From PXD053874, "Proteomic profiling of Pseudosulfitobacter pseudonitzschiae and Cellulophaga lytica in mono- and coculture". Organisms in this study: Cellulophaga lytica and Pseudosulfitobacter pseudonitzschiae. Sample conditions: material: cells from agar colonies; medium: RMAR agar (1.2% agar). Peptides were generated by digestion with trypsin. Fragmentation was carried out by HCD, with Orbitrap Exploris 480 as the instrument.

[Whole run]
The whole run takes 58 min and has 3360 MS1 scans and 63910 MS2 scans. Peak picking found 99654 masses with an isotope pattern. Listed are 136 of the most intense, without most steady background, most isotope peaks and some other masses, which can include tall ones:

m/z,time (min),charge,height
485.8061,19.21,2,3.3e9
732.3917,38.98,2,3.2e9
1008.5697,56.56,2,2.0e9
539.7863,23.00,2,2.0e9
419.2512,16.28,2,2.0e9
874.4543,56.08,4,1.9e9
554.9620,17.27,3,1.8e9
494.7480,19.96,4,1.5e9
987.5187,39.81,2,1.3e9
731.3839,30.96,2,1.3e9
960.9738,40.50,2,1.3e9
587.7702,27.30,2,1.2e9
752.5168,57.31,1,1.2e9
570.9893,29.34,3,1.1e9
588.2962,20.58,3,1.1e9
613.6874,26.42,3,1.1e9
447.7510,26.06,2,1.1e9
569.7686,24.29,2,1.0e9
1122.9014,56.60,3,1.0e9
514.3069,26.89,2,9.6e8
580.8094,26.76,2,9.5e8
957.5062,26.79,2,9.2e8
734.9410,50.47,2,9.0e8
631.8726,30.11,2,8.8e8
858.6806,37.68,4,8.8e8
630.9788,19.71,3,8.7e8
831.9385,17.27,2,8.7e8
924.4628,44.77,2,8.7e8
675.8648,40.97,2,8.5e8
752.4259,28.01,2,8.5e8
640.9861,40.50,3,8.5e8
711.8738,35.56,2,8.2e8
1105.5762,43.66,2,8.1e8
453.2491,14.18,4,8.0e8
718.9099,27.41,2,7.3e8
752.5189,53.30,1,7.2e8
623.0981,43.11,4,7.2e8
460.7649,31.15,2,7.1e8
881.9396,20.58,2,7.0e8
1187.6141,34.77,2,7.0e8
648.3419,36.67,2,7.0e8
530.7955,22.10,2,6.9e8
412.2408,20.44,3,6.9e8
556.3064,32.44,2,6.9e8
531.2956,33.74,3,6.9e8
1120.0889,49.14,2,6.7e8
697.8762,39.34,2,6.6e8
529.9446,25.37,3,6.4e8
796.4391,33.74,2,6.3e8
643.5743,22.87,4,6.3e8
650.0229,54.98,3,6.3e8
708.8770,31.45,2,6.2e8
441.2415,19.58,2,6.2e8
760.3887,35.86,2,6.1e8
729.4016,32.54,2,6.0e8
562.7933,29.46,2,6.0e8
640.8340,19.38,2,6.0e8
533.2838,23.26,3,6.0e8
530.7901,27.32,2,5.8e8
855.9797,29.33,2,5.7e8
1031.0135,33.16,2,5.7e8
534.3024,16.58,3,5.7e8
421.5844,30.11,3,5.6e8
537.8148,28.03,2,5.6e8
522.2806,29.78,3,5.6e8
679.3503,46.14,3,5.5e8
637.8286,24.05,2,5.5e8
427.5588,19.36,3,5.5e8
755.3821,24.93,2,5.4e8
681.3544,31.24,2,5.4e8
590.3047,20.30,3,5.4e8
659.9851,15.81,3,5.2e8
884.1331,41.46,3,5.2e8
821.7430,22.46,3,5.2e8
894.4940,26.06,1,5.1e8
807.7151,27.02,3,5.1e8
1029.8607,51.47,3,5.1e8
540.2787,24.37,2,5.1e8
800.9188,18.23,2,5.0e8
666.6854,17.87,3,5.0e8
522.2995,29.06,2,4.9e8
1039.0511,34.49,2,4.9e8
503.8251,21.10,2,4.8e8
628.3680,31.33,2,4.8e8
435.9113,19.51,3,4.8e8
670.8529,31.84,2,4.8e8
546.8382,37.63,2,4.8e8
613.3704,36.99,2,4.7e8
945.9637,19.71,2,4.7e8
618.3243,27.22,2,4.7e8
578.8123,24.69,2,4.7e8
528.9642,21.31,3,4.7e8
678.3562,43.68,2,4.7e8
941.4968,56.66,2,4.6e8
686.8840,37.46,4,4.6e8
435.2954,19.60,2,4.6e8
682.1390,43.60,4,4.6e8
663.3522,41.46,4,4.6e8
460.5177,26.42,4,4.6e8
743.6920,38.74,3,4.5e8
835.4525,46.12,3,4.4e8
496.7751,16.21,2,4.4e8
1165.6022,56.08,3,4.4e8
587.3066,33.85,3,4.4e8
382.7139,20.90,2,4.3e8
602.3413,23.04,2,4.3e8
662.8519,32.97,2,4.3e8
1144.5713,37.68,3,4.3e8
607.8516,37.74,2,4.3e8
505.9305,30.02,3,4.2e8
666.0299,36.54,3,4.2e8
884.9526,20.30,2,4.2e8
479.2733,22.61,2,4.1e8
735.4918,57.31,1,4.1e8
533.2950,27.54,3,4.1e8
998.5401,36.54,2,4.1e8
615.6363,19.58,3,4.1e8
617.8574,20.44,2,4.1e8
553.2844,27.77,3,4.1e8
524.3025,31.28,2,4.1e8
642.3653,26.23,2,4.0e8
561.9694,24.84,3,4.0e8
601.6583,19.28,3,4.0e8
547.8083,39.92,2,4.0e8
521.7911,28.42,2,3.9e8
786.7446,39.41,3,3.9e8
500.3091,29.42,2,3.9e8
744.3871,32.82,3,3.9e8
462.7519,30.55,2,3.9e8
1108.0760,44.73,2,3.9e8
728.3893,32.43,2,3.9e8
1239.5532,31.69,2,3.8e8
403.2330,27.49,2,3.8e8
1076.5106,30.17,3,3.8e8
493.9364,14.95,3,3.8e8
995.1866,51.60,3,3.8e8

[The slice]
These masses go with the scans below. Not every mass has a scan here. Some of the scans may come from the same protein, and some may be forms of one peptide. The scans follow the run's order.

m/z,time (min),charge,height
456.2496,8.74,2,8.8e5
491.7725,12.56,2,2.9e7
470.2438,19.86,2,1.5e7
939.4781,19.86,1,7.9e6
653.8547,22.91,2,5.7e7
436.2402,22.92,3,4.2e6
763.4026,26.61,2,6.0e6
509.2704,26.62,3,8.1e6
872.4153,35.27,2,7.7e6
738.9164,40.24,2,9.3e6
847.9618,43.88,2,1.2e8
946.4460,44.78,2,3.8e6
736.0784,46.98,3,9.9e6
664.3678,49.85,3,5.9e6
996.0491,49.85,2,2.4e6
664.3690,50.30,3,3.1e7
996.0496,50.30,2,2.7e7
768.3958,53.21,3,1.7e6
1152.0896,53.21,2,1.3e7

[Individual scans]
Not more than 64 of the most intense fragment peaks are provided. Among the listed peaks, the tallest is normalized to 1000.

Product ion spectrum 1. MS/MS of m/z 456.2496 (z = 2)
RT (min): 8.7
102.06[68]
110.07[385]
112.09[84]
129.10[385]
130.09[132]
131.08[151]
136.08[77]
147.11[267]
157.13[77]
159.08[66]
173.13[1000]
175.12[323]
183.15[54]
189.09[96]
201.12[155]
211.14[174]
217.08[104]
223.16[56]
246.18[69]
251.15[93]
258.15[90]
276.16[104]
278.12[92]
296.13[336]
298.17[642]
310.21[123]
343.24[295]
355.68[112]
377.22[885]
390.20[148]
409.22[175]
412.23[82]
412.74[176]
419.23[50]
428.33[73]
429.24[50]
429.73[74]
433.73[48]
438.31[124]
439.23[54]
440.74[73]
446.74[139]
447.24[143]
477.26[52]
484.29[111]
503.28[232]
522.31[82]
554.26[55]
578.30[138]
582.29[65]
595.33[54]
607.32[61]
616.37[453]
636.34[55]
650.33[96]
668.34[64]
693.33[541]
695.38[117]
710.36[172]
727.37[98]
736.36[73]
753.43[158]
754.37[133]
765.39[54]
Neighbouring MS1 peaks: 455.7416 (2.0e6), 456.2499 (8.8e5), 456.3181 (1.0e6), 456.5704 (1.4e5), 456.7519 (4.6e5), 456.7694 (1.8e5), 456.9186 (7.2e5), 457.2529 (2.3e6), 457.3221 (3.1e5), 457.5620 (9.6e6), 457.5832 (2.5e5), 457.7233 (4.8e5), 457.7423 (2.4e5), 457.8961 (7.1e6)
Matched peaks:
ion	m/z
E immonium	102.06
H immonium	110.07
y1-H2O	129.10
y1-NH3	130.09
a2	131.08
y1	147.11
b2	159.08
y2-H2O	258.15
y2	276.16
b3-H2O	278.12
b3	296.13
y6^2+	377.22
y3	390.20
b4	409.22
y7^2+	412.74
y4	503.28
b5	522.31
y5	616.37
b6	636.34
y6	753.43
b7	765.39
Candidate peptides:
1. SAHLINEK (90%)
Source protein: Glycerol-3-phosphate dehydrogenase (Celly_1103, F0RFI4)

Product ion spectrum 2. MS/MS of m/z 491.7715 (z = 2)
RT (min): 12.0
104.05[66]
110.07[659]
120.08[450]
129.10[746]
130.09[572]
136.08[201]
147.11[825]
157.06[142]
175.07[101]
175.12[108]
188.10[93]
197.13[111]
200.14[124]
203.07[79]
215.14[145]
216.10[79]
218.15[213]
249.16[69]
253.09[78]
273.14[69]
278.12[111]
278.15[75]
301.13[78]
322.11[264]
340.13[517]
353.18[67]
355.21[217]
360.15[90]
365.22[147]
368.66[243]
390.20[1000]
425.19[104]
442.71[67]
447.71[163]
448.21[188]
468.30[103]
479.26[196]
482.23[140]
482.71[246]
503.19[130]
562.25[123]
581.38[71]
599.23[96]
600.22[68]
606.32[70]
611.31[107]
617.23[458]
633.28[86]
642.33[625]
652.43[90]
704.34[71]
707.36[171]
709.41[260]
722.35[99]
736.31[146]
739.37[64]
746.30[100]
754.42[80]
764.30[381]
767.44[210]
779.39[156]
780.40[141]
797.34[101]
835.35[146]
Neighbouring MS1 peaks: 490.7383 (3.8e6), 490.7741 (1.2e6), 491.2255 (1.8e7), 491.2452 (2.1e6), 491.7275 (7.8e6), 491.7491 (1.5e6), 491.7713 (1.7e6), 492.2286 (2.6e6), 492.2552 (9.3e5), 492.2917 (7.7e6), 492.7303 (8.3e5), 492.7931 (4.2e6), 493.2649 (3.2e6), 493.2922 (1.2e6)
Matched peaks:
ion	m/z
H immonium	110.07
y1-H2O	129.10
y1-NH3	130.09
y1	147.11
a2	188.10
b2	216.10
y4	468.30
y5	581.38
y6	652.43
y7	767.44
Candidate peptides:
1. NTDAIAHIK (75%)
2. something else (25%)
Source protein: Glycerol-3-phosphate dehydrogenase (Celly_1103, F0RFI4), if the peptide is right
Another precursor seems to contribute: SDHYNFAK, charge 2, m/z 491.22; its peaks: b2 203.07, b3 340.13, y3 365.22, y4 479.26, b4 503.19, b5 617.23, y5 642.33, y6 779.39

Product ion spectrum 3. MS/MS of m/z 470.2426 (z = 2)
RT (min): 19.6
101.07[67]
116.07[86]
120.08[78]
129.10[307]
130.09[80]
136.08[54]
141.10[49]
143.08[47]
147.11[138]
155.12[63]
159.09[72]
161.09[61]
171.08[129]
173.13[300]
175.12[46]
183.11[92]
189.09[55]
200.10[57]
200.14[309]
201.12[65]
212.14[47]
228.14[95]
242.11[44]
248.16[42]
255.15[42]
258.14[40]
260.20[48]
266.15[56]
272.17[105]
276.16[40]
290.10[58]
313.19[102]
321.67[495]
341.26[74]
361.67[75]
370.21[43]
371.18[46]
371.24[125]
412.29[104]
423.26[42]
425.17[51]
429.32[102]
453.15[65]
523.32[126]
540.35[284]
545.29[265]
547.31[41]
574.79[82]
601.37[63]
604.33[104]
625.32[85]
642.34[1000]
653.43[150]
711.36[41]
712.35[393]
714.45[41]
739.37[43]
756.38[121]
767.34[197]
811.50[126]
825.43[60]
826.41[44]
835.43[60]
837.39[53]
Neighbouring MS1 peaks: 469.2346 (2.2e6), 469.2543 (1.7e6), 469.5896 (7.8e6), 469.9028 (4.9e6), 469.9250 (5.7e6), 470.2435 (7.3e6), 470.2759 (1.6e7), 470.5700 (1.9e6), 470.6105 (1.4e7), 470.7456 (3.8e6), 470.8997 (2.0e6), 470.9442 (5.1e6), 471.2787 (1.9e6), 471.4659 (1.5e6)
Matched peaks:
ion	m/z
y1-H2O	129.10
y1-NH3	130.09
Y immonium	136.08
y1	147.11
a2	200.14
b2	228.14
y2	260.20
y3	423.26
y5	625.32
y6	712.35
y7	825.43
Candidate peptides:
1. NLSSDYIK (99%)
Source protein: Glycerol-3-phosphate dehydrogenase (Celly_1103, F0RFI4)

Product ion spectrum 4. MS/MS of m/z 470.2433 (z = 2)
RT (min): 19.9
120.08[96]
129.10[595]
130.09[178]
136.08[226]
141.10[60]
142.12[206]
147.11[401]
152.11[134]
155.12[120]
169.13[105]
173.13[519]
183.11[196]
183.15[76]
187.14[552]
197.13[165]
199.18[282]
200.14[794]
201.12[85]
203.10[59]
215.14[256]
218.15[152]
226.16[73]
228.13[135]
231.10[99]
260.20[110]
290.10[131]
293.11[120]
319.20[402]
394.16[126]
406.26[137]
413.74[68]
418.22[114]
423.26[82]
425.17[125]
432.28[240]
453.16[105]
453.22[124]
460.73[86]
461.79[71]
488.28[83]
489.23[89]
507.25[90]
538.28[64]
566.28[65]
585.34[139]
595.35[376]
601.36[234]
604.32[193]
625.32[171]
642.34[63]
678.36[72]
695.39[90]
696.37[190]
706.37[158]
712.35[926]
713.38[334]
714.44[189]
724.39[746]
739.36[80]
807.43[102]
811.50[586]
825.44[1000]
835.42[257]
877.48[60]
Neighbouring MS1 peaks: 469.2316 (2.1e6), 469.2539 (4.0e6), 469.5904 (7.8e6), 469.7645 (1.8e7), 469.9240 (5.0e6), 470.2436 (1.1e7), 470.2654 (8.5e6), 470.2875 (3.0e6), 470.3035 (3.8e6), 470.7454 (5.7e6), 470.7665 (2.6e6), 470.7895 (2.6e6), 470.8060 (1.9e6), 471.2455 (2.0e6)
The same precursor as scan 3 and at about the same time. The peaks in common include that scan's b2, y1, y2, y3, y5, y6 and y7.
Matched peaks:
ion	m/z
y1-H2O	129.10
y1-NH3	130.09
Y immonium	136.08
y1	147.11
a2	200.14
b2	228.13
y2	260.20
int. SSD	290.10
y3	423.26
int. SSDY	453.16
y5	625.32
y6	712.35
y7-H2O	807.43
y7	825.44
Candidate peptides:
1. NLSSDYIK (99%)
Source protein: Glycerol-3-phosphate dehydrogenase (Celly_1103, F0RFI4)
Another precursor seems to contribute: LTEYLTAK, charge 2, m/z 469.76; its peaks: b2 215.14, y2 218.15, y3 319.20, y4 432.28, y5 595.35, y6 724.39

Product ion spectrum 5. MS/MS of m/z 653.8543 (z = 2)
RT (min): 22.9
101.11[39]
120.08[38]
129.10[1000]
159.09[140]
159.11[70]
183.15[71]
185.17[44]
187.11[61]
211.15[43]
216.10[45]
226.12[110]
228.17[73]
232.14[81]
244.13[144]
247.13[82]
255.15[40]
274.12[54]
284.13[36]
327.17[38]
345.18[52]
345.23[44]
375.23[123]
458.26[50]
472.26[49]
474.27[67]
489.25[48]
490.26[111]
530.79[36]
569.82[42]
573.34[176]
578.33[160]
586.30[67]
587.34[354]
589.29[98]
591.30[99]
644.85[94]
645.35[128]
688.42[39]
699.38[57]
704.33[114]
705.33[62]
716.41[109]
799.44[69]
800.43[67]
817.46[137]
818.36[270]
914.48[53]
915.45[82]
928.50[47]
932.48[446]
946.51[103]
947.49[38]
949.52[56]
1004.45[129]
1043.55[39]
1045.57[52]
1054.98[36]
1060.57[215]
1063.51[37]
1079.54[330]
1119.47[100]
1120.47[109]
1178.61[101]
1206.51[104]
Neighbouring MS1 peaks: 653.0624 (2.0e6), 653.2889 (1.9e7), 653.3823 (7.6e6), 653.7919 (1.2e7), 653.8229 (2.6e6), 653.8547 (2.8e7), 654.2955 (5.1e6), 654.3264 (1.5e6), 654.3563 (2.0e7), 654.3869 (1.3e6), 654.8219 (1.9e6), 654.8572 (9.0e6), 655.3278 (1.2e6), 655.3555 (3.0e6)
Matched peaks:
ion	m/z
a1	101.11
F immonium	120.08
b2-NH3	211.15
b2	228.17
int. DK	244.13
y2	247.13
int. TDK-H2O	327.17
int. TDK	345.18
y3	375.23
int. LTDK	458.26
b4-NH3	472.26
y4	490.26
b9^2+	530.79
b10-H2O^2+	578.33
b5-NH3	586.30
b10^2+	587.34
y5	591.30
p-H2O^2+	644.85
p-NH3^2+	645.35
a6	688.42
b6-NH3	699.38
b6	716.41
b7-H2O	799.44
b7-NH3	800.43
b7	817.46
b8-H2O	914.48
b8-NH3	915.45
b8	932.48
b9-NH3	1043.55
b9	1060.57
y9	1079.54
y10	1178.61
Candidate peptides:
1. KVFNNLTDKLD (99%)
Source protein: Glycerol-3-phosphate dehydrogenase (Celly_1103, F0RFI4)
Another precursor seems to contribute: VSDWNDDEIGR, charge 2, m/z 653.29; its peaks: b2 187.11, y2 232.14, y3 345.23, y4 474.27, y5 589.29, y7 818.36, y8 1004.45, y9 1119.47, y10 1206.51

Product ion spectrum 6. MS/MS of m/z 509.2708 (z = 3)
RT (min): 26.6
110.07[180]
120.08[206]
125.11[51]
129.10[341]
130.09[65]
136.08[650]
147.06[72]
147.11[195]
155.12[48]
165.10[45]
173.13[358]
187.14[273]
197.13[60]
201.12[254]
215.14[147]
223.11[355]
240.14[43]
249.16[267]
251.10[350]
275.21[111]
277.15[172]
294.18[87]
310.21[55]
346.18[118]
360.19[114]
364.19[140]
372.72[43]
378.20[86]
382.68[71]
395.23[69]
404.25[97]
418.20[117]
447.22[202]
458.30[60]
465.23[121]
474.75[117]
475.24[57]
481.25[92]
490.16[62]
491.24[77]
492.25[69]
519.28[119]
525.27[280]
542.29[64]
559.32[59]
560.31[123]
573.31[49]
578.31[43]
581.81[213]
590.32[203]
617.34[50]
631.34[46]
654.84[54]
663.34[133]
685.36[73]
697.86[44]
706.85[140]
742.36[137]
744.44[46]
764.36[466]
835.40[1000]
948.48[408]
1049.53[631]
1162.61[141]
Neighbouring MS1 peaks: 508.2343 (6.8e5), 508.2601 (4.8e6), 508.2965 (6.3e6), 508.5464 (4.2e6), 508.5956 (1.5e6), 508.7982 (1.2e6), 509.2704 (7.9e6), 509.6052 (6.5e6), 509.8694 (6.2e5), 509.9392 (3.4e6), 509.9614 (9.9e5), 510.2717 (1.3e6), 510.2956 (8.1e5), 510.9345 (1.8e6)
Matched peaks:
ion	m/z
y1-H2O	129.10
y1-NH3	130.09
Y immonium	136.08
y1	147.11
a2	173.13
int. LT-CO	187.14
int. LT-H2O	197.13
b2	201.12
int. LT	215.14
int. SY-CO	223.11
int. YL-CO	249.16
int. SY	251.10
y2	275.21
int. YL	277.15
b3-H2O	346.18
int. YLT-H2O	360.19
b3	364.19
int. YLT	378.20
y6^2+	382.68
y3	404.25
y7^2+	418.20
y8^2+	474.75
int. C[+71.0371]ADE	490.16
y4	519.28
y9^2+	525.27
b5-H2O	560.31
y10^2+	581.81
y5	590.32
y11^2+	663.34
y12-H2O^2+	697.86
y12^2+	706.85
y6	764.36
y7	835.40
y8	948.48
y9	1049.53
y10	1162.61
Candidate peptides:
1. LSYLTIAC[+71.0371]ADEKK (90%)
Source protein: Glycerol-3-phosphate dehydrogenase (Celly_1103, F0RFI4)

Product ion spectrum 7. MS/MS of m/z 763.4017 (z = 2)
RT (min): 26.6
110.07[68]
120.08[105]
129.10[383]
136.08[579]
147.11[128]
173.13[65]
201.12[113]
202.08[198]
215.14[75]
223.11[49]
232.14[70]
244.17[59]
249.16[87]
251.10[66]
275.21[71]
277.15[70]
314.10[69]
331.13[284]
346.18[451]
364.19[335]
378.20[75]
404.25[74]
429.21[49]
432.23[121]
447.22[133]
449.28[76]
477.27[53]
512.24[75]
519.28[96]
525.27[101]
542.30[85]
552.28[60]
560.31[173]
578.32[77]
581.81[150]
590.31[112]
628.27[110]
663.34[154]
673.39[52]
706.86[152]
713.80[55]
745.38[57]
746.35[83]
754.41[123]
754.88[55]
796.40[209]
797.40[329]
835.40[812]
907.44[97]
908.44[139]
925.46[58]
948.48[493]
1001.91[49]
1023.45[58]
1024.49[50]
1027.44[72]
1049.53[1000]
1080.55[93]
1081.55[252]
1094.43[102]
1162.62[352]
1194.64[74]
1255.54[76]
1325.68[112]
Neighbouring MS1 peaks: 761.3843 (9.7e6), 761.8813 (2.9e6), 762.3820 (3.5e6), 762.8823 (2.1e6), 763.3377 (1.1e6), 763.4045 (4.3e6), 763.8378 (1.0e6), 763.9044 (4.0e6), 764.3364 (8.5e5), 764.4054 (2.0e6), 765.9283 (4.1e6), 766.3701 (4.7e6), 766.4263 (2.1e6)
Same neutral mass as scan 6, in a different charge state and at about the same time. The peaks in common include scan 6's y7, y8, y9, y9^2+, y10, y10^2+, y11^2+ and y12^2+.
Matched peaks:
ion	m/z
y1-H2O	129.10
Y immonium	136.08
y1	147.11
a2	173.13
b2	201.12
int. LT	215.14
int. SY-CO	223.11
int. YL-CO	249.16
int. SY	251.10
y2	275.21
int. YL	277.15
b3-H2O	346.18
b3	364.19
int. YLT	378.20
y3	404.25
a4	449.28
b4	477.27
y4	519.28
y9^2+	525.27
b5-H2O	560.31
b5	578.32
y10^2+	581.81
y5	590.31
y11^2+	663.34
b6-H2O	673.39
y12^2+	706.86
y6-H2O	746.35
p-NH3^2+	754.88
y7	835.40
y8	948.48
y9	1049.53
y10	1162.62
y11	1325.68
Candidate peptides:
1. LSYLTIAC[+71.0371]ADEKK (90%)
Source protein: Glycerol-3-phosphate dehydrogenase (Celly_1103, F0RFI4)

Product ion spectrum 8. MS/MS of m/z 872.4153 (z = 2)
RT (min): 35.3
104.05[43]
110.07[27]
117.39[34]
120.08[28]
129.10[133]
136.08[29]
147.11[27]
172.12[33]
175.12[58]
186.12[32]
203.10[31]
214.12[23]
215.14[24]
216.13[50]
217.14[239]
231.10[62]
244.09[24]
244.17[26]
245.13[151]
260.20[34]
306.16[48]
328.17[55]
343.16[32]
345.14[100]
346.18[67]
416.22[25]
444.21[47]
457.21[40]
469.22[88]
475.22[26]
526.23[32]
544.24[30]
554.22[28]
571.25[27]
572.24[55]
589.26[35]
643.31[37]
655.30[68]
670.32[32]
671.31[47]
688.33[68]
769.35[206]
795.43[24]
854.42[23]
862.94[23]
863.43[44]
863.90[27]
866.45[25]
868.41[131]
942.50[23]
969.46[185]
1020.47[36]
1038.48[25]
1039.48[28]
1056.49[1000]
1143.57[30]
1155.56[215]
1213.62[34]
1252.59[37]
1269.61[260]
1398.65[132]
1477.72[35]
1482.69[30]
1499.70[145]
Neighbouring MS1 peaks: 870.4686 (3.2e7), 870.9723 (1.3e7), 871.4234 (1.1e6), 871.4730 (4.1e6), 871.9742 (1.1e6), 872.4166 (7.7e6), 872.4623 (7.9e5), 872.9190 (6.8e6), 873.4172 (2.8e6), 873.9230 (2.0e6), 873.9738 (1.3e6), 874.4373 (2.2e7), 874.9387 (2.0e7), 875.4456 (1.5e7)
Matched peaks:
ion	m/z
M immonium	104.05
Y immonium	136.08
y1	175.12
int. NV-CO	186.12
int. TE-CO	203.10
int. NV	214.12
int. LT	215.14
a2	217.14
int. TE	231.10
int. EN	244.09
b2	245.13
y2	306.16
b3-H2O	328.17
int. ENV	343.16
int. TEN	345.14
b3	346.18
int. TENV	444.21
b4-H2O	457.21
y3	469.22
b4	475.22
b5-H2O	571.25
b5-NH3	572.24
b5	589.26
y4	655.30
b6-H2O	670.32
b6-NH3	671.31
b6	688.33
y5	769.35
p-NH3^2+	863.90
y6	868.41
y7	969.46
y8-H2O	1038.48
y8-NH3	1039.48
y8	1056.49
y9	1155.56
y10-NH3	1252.59
y10	1269.61
y11	1398.65
y12	1499.70
Candidate peptides:
1. MLTENVSTVNWYMR (99%)
Source protein: Glycerol-3-phosphate dehydrogenase (Celly_1103, F0RFI4)

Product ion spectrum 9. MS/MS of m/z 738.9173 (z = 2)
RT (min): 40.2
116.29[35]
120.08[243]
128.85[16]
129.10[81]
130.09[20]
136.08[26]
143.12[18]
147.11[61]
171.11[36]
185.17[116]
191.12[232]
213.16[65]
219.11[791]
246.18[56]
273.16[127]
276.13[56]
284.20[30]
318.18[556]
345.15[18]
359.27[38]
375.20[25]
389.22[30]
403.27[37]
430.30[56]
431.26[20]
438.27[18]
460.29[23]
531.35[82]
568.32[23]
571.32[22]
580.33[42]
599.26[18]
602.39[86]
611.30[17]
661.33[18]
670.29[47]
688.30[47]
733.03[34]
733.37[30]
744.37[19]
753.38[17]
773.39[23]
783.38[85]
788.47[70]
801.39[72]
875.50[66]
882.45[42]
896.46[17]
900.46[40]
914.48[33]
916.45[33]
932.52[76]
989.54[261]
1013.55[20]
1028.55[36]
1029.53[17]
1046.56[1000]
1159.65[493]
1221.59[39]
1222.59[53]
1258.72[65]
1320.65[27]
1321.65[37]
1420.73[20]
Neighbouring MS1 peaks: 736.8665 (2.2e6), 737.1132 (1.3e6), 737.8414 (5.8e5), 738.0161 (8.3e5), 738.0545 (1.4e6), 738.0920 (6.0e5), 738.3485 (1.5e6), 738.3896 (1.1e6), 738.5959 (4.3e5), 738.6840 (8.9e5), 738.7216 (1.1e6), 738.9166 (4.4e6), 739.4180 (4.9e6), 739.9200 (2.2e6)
Matched peaks:
ion	m/z
F immonium	120.08
y1-H2O	129.10
y1-NH3	130.09
int. AV-CO	143.12
y1	147.11
int. AV	171.11
int. VL-CO	185.17
a2	191.12
int. VL	213.16
b2	219.11
y2	246.18
int. AVL	284.20
b3	318.18
int. SWA	345.15
y3	359.27
a4	403.27
y4	430.30
b4	431.26
y5	531.35
y12-H2O^2+	571.32
y12^2+	580.33
y6	602.39
y7	788.47
y8	875.50
y9	932.52
y10	989.54
y11-H2O	1028.55
y11	1046.56
y12	1159.65
y13	1258.72
Candidate peptides:
1. FAVLGGGSWATAIVK (99%)
Source protein: Glycerol-3-phosphate dehydrogenase (Celly_1103, F0RFI4)

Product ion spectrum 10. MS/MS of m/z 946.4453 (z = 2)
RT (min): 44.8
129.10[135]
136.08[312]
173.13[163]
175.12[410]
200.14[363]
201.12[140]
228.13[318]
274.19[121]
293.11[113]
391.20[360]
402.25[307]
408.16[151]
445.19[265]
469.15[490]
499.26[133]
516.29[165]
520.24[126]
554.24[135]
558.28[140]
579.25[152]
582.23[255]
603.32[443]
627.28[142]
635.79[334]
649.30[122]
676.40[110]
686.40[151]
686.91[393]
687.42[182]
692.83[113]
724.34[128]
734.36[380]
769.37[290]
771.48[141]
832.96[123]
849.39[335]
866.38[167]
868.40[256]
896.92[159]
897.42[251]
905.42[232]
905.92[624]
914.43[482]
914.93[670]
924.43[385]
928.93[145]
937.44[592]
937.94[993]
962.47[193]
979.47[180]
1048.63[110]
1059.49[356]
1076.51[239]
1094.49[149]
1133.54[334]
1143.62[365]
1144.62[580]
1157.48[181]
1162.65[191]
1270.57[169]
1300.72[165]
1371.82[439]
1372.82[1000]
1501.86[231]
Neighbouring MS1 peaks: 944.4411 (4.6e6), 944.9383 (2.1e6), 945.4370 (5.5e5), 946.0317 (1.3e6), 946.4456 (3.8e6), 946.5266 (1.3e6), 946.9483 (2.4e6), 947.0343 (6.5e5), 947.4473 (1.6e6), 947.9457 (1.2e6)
Matched peaks: nothing assigned
Candidate peptides: none found

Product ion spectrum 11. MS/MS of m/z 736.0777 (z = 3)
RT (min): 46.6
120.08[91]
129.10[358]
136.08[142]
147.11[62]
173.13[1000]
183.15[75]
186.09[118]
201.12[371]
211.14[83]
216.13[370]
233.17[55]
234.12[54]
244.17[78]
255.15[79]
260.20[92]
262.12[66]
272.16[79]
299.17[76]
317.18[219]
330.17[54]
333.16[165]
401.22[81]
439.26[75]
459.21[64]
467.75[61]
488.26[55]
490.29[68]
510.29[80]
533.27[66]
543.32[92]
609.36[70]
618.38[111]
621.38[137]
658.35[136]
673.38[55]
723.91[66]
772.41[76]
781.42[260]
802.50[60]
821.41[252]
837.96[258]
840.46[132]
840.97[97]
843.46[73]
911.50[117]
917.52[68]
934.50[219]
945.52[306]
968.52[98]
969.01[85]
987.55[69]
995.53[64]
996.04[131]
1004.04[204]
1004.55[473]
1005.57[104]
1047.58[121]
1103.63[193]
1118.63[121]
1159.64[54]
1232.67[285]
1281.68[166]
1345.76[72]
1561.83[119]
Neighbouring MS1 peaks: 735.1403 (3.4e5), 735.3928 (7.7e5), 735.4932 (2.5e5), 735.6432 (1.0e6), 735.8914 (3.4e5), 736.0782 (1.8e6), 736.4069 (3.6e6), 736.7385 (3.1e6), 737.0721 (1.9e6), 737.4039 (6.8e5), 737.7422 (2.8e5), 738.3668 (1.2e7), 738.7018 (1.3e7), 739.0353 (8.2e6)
Matched peaks:
ion	m/z
y1-H2O	129.10
Y immonium	136.08
y1	147.11
b2	216.13
y2	244.17
y5^2+	272.16
b3-H2O	299.17
b3	317.18
int. PIID	439.26
y8^2+	467.75
b5-NH3	510.29
y5	543.32
int. PIIDAV	609.36
y6	658.35
y7	821.41
y15^2+	840.46
y8	934.50
y17^2+	945.52
y18^2+	996.04
y9	1047.58
y10	1118.63
b11	1159.64
y11	1281.68
Candidate peptides:
1. SKTPIIDAVYAILYDGKNPK (99%)
Source protein: Glycerol-3-phosphate dehydrogenase (Celly_1103, F0RFI4)
Another precursor seems to contribute: SIANFIDTLEVSDAIKTELK, charge 3, m/z 736.40; its peaks: b2 201.12, y2 260.20, y4 490.29, b5 533.27, y5 618.38, y7 802.50, y10 1103.63, y11 1232.67, y12 1345.76, y14 1561.83

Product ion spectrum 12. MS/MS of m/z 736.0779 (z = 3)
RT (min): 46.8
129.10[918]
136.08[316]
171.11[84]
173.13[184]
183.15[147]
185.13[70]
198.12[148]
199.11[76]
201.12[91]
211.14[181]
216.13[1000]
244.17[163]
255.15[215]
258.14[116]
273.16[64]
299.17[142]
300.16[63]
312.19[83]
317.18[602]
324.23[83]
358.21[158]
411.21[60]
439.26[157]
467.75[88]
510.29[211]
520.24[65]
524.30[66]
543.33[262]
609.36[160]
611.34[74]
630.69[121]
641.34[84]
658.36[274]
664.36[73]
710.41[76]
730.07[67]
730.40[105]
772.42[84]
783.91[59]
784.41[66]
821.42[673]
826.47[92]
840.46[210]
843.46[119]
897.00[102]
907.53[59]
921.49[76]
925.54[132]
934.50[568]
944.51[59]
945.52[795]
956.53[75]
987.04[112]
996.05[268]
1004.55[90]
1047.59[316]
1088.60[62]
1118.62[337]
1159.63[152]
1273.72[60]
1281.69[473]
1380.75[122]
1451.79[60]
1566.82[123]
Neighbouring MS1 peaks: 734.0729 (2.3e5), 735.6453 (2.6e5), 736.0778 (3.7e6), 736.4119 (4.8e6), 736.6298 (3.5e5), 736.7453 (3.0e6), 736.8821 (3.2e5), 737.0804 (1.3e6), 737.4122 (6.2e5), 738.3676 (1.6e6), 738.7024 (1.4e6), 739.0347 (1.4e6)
Same precursor as scan 11 and at about the same time. Shared peaks include scan 11's y8, y8^2+, y9, y10, y11, y15^2+, y17^2+ and y18^2+.
Matched peaks:
ion	m/z
y1-H2O	129.10
Y immonium	136.08
int. AV	171.11
int. PI-CO	183.15
int. AI	185.13
b2-H2O	198.12
b2-NH3	199.11
int. PI	211.14
b2	216.13
y2	244.17
b3-H2O	299.17
b3-NH3	300.16
b6-NH3^2+	312.19
b3	317.18
int. PII	324.23
y3	358.21
y7^2+	411.21
int. PIID	439.26
y8^2+	467.75
b5-NH3	510.29
y9^2+	524.30
y5	543.33
int. PIIDAV	609.36
y17^3+	630.69
y11^2+	641.34
y6	658.36
p-H2O^3+	730.07
p-NH3^3+	730.40
y14^2+	783.91
y14^2+ isotope	784.41
y7	821.42
b8	826.47
y15^2+	840.46
y16^2+	897.00
b9-H2O	907.53
b9	925.54
y8	934.50
y17^2+	945.52
y18-H2O^2+	987.04
y18^2+	996.05
y9	1047.59
b10	1088.60
y10	1118.62
b11	1159.63
y11	1281.69
y12	1380.75
y13	1451.79
y14	1566.82
Candidate peptides:
1. SKTPIIDAVYAILYDGKNPK (99%)
Source protein: Glycerol-3-phosphate dehydrogenase (Celly_1103, F0RFI4)

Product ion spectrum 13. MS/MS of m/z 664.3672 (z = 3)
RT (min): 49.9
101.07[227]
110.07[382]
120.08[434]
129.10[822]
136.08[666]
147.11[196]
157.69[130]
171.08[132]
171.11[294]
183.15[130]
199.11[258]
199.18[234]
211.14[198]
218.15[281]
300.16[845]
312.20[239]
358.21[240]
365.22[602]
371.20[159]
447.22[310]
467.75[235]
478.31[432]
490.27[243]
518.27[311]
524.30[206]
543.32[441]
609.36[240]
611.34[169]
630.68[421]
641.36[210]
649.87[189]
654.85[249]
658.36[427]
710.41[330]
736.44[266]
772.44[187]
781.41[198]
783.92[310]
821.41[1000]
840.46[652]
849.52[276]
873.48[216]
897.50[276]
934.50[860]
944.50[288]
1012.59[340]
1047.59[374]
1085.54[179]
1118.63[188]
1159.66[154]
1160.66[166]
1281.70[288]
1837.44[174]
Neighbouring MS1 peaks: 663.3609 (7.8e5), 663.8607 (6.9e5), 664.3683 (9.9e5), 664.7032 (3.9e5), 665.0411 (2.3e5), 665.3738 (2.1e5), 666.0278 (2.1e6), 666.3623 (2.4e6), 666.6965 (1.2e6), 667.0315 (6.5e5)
Against scan 11, the neutral mass is about 215.13 Da lighter. The peaks in common include that scan's y6, y7, y8, y8^2+, y9, y10, y11 and y15^2+. Shifted by that mass: that scan's b11 to 944.50 (b9 here).
Matched peaks:
ion	m/z
y1-H2O	129.10
Y immonium	136.08
y1	147.11
a2	171.11
int. PI-CO	183.15
b2	199.11
int. PI	211.14
int. IDA	300.16
b3	312.20
y3	358.21
y8^2+	467.75
y9^2+	524.30
y5	543.32
b6	611.34
y17^3+	630.68
y11^2+	641.36
y6	658.36
b7	710.41
y14^2+	783.92
y7	821.41
y15^2+	840.46
b8	873.48
y8	934.50
b9	944.50
y9	1047.59
y10	1118.63
y11	1281.70
Candidate peptides:
1. TPIIDAVYAILYDGKNPK (99%)
Source protein: Glycerol-3-phosphate dehydrogenase (Celly_1103, F0RFI4)
Another precursor seems to contribute: STQIAAEMFYIFSNIKK, charge 3, m/z 664.35; its peaks: y6 736.44, y7 849.52, y8 1012.59, y9 1159.66

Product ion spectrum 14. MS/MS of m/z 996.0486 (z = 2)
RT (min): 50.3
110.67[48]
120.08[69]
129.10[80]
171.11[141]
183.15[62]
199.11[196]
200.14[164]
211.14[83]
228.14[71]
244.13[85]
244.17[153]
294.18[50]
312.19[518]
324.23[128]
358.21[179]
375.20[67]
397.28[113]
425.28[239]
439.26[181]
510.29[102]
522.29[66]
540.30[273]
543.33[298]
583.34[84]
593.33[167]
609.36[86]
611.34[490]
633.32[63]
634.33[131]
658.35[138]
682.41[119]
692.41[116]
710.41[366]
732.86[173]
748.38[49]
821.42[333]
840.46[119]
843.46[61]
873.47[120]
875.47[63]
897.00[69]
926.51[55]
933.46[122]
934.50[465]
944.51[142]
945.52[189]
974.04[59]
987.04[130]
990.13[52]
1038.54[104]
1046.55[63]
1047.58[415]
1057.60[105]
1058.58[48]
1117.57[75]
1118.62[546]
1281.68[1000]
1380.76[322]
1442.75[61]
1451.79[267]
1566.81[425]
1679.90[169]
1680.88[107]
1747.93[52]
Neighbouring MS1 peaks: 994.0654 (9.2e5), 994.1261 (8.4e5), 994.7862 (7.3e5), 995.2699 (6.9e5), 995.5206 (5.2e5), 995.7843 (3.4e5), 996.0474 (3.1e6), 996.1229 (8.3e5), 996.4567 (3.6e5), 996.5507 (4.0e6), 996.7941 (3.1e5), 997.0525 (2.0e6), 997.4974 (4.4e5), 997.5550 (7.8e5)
The same neutral mass as scan 13, at another charge and at about the same time. The peaks in common include scan 13's y5, y6, y7, y8, y9, y10, y11 and y15^2+.
Matched peaks:
ion	m/z
y1-H2O	129.10
a2	171.11
int. PI-CO	183.15
b2	199.11
int. PI	211.14
y2	244.17
b3-H2O	294.18
b3	312.19
int. PII	324.23
y3	358.21
a4	397.28
b4	425.28
int. PIID	439.26
int. PIIDA	510.29
b5	540.30
y5	543.33
a6	583.34
b6-H2O	593.33
int. PIIDAV	609.36
b6	611.34
y6	658.35
a7	682.41
b7-H2O	692.41
b7	710.41
y7	821.42
y15^2+	840.46
b8	873.47
y16^2+	897.00
y8	934.50
b9	944.51
y17^2+	945.52
p-H2O^2+	987.04
y9	1047.58
b10	1057.60
y10	1118.62
y11	1281.68
y12	1380.76
y13	1451.79
y14	1566.81
y15	1679.90
b16	1747.93
Candidate peptides:
1. TPIIDAVYAILYDGKNPK (99%)
Source protein: Glycerol-3-phosphate dehydrogenase (Celly_1103, F0RFI4)

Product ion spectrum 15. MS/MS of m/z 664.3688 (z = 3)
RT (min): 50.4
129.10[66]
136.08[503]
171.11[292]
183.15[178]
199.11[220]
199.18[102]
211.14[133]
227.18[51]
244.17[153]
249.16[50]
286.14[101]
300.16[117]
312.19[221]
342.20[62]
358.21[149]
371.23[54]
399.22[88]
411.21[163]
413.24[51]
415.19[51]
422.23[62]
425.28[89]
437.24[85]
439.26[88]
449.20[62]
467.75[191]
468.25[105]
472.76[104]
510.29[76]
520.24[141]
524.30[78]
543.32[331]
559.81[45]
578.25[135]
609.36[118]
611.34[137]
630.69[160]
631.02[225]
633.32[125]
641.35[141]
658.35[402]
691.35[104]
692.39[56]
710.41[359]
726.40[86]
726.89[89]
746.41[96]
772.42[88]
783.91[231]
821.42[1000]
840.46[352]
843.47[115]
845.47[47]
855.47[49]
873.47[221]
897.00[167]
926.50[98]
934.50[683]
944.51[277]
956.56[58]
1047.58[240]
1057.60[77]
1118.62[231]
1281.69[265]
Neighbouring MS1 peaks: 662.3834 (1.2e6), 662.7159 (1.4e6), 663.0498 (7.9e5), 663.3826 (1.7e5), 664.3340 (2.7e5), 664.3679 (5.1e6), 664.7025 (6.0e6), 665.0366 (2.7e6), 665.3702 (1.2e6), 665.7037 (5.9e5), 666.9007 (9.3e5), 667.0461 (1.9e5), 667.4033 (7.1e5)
Same neutral mass as scan 14, in a different charge state and at about the same time. The peaks in common include scan 14's y6, y7, y8, y9, y10, y11, y15^2+ and y16^2+.
Matched peaks:
ion	m/z
y1-H2O	129.10
Y immonium	136.08
a2	171.11
int. PI-CO	183.15
b2	199.11
int. II-CO	199.18
int. PI	211.14
int. II	227.18
y2	244.17
int. DAV	286.14
int. IDA	300.16
b3	312.19
int. IID	342.20
y3	358.21
int. IDAV	399.22
y7^2+	411.21
int. IIDA	413.24
int. DGKN	415.19
b4	425.28
int. PIID	439.26
int. DAVY	449.20
y8^2+	467.75
int. PIIDA	510.29
y9^2+	524.30
y5	543.32
y10^2+	559.81
int. PIIDAV	609.36
b6	611.34
y17^3+	630.69
y17^3+ isotope	631.02
y11^2+	641.35
y6	658.35
b7	710.41
y13^2+	726.40
y14^2+	783.91
y7	821.42
y15^2+	840.46
b8-H2O	855.47
b8	873.47
y16^2+	897.00
b9-H2O	926.50
y8	934.50
b9	944.51
y9	1047.58
b10	1057.60
y10	1118.62
y11	1281.69
Candidate peptides:
1. TPIIDAVYAILYDGKNPK (98%)
Source protein: Glycerol-3-phosphate dehydrogenase (Celly_1103, F0RFI4)

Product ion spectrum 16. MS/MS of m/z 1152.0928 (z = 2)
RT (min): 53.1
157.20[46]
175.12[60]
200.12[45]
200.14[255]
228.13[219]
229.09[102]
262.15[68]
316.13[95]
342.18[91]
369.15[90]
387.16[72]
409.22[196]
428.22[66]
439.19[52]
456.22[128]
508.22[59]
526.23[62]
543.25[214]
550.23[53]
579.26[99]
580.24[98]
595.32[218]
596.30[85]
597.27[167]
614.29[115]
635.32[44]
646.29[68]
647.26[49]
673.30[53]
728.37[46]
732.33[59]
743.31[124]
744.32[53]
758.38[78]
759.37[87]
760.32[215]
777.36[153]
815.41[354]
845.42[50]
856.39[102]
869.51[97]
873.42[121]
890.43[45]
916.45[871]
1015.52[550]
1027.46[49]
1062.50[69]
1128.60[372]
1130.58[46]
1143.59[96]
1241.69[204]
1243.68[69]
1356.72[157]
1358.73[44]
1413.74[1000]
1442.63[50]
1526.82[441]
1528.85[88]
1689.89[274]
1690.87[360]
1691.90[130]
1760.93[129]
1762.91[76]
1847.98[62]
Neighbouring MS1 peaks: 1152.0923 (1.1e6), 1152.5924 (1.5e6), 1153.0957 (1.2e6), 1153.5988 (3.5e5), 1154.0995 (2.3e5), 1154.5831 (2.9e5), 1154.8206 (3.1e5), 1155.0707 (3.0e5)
Matched peaks:
ion	m/z
y1	175.12
a2	200.14
b2	228.13
int. NN	229.09
y2	262.15
int. NNS	316.13
b3	342.18
int. NNSA	387.16
y3	409.22
a4	428.22
b4-NH3	439.19
b4	456.22
b5-NH3	526.23
b5	543.25
y5	595.32
b6-NH3	597.27
b6	614.29
y6	758.38
b7-NH3	760.32
b7	777.36
y7	815.41
b8-NH3	873.42
b8	890.43
y8	916.45
y9	1015.52
y10	1128.60
y11	1241.69
y12	1356.72
y13	1413.74
y14	1526.82
y15	1689.89
y16	1760.93
y17	1847.98
Candidate peptides:
1. NINNSAYLGDLLVTGYSVFSR (99%)
Source protein: Glycerol-3-phosphate dehydrogenase (Celly_1103, F0RFI4)

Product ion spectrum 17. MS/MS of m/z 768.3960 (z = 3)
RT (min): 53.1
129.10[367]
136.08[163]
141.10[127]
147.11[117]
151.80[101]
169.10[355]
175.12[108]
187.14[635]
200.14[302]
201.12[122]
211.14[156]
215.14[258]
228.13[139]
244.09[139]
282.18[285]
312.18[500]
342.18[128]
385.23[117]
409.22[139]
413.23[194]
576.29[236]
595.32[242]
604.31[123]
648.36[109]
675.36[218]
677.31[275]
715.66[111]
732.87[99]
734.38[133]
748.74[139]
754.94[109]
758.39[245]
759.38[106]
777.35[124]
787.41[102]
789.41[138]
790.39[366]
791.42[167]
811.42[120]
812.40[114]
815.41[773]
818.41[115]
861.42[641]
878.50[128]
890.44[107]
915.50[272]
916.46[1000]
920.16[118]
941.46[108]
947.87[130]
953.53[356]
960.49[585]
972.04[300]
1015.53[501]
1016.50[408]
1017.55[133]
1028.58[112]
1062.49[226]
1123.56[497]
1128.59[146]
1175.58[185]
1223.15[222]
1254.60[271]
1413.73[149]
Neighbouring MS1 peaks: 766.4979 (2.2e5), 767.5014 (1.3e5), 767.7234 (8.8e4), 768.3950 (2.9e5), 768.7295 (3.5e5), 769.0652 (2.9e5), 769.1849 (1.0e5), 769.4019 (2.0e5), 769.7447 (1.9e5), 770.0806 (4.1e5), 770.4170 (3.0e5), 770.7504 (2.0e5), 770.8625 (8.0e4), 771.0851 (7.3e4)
Same neutral mass as scan 16, at another charge and at about the same time. Shared peaks include that scan's y3, y5, y6, y7, y8, y9, y10 and y13.
Matched peaks:
ion	m/z
Y immonium	136.08
y1	175.12
a2	200.14
b2	228.13
b3	342.18
y3	409.22
y5	595.32
y6	758.39
b7	777.35
y7	815.41
b8	890.44
y8	916.46
y9	1015.53
b10	1062.49
y10	1128.59
b11	1175.58
y13	1413.73
Candidate peptides:
1. NINNSAYLGDLLVTGYSVFSR (99%)
Source protein: Glycerol-3-phosphate dehydrogenase (Celly_1103, F0RFI4)

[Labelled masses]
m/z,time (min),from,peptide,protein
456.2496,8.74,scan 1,SAHLINEK,Glycerol-3-phosphate dehydrogenase (F0RFI4)
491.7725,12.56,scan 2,NTDAIAHIK (uncertain),"Glycerol-3-phosphate dehydrogenase (F0RFI4), if the peptide is right"
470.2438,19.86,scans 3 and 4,NLSSDYIK,Glycerol-3-phosphate dehydrogenase (F0RFI4)
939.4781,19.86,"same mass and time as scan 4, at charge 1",NLSSDYIK,Glycerol-3-phosphate dehydrogenase (F0RFI4)
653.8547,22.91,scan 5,KVFNNLTDKLD,Glycerol-3-phosphate dehydrogenase (F0RFI4)
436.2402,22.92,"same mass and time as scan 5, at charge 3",KVFNNLTDKLD,Glycerol-3-phosphate dehydrogenase (F0RFI4)
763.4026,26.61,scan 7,LSYLTIAC[+71.0371]ADEKK,Glycerol-3-phosphate dehydrogenase (F0RFI4)
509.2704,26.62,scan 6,LSYLTIAC[+71.0371]ADEKK,Glycerol-3-phosphate dehydrogenase (F0RFI4)
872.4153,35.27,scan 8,MLTENVSTVNWYMR,Glycerol-3-phosphate dehydrogenase (F0RFI4)
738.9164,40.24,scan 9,FAVLGGGSWATAIVK,Glycerol-3-phosphate dehydrogenase (F0RFI4)
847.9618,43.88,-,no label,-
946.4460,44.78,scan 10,no label,-
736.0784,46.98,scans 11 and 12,SKTPIIDAVYAILYDGKNPK,Glycerol-3-phosphate dehydrogenase (F0RFI4)
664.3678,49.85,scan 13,TPIIDAVYAILYDGKNPK,Glycerol-3-phosphate dehydrogenase (F0RFI4)
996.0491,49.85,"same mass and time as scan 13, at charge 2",TPIIDAVYAILYDGKNPK,Glycerol-3-phosphate dehydrogenase (F0RFI4)
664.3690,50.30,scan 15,TPIIDAVYAILYDGKNPK,Glycerol-3-phosphate dehydrogenase (F0RFI4)
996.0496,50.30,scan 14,TPIIDAVYAILYDGKNPK,Glycerol-3-phosphate dehydrogenase (F0RFI4)
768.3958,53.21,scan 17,NINNSAYLGDLLVTGYSVFSR,Glycerol-3-phosphate dehydrogenase (F0RFI4)
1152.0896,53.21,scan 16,NINNSAYLGDLLVTGYSVFSR,Glycerol-3-phosphate dehydrogenase (F0RFI4)

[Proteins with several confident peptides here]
- Scans 1, 3, 4, 5, 6, 7, 8, 9, 11, 12, 13, 14, 15, 16 and 17: 9 peptides of Glycerol-3-phosphate dehydrogenase (Celly_1103, F0RFI4). These scans cover residues 7-35, 151-163, 170-177, 238-258, 291-298 and 303-333 of its 333 residues. Scan 2 may belong here too.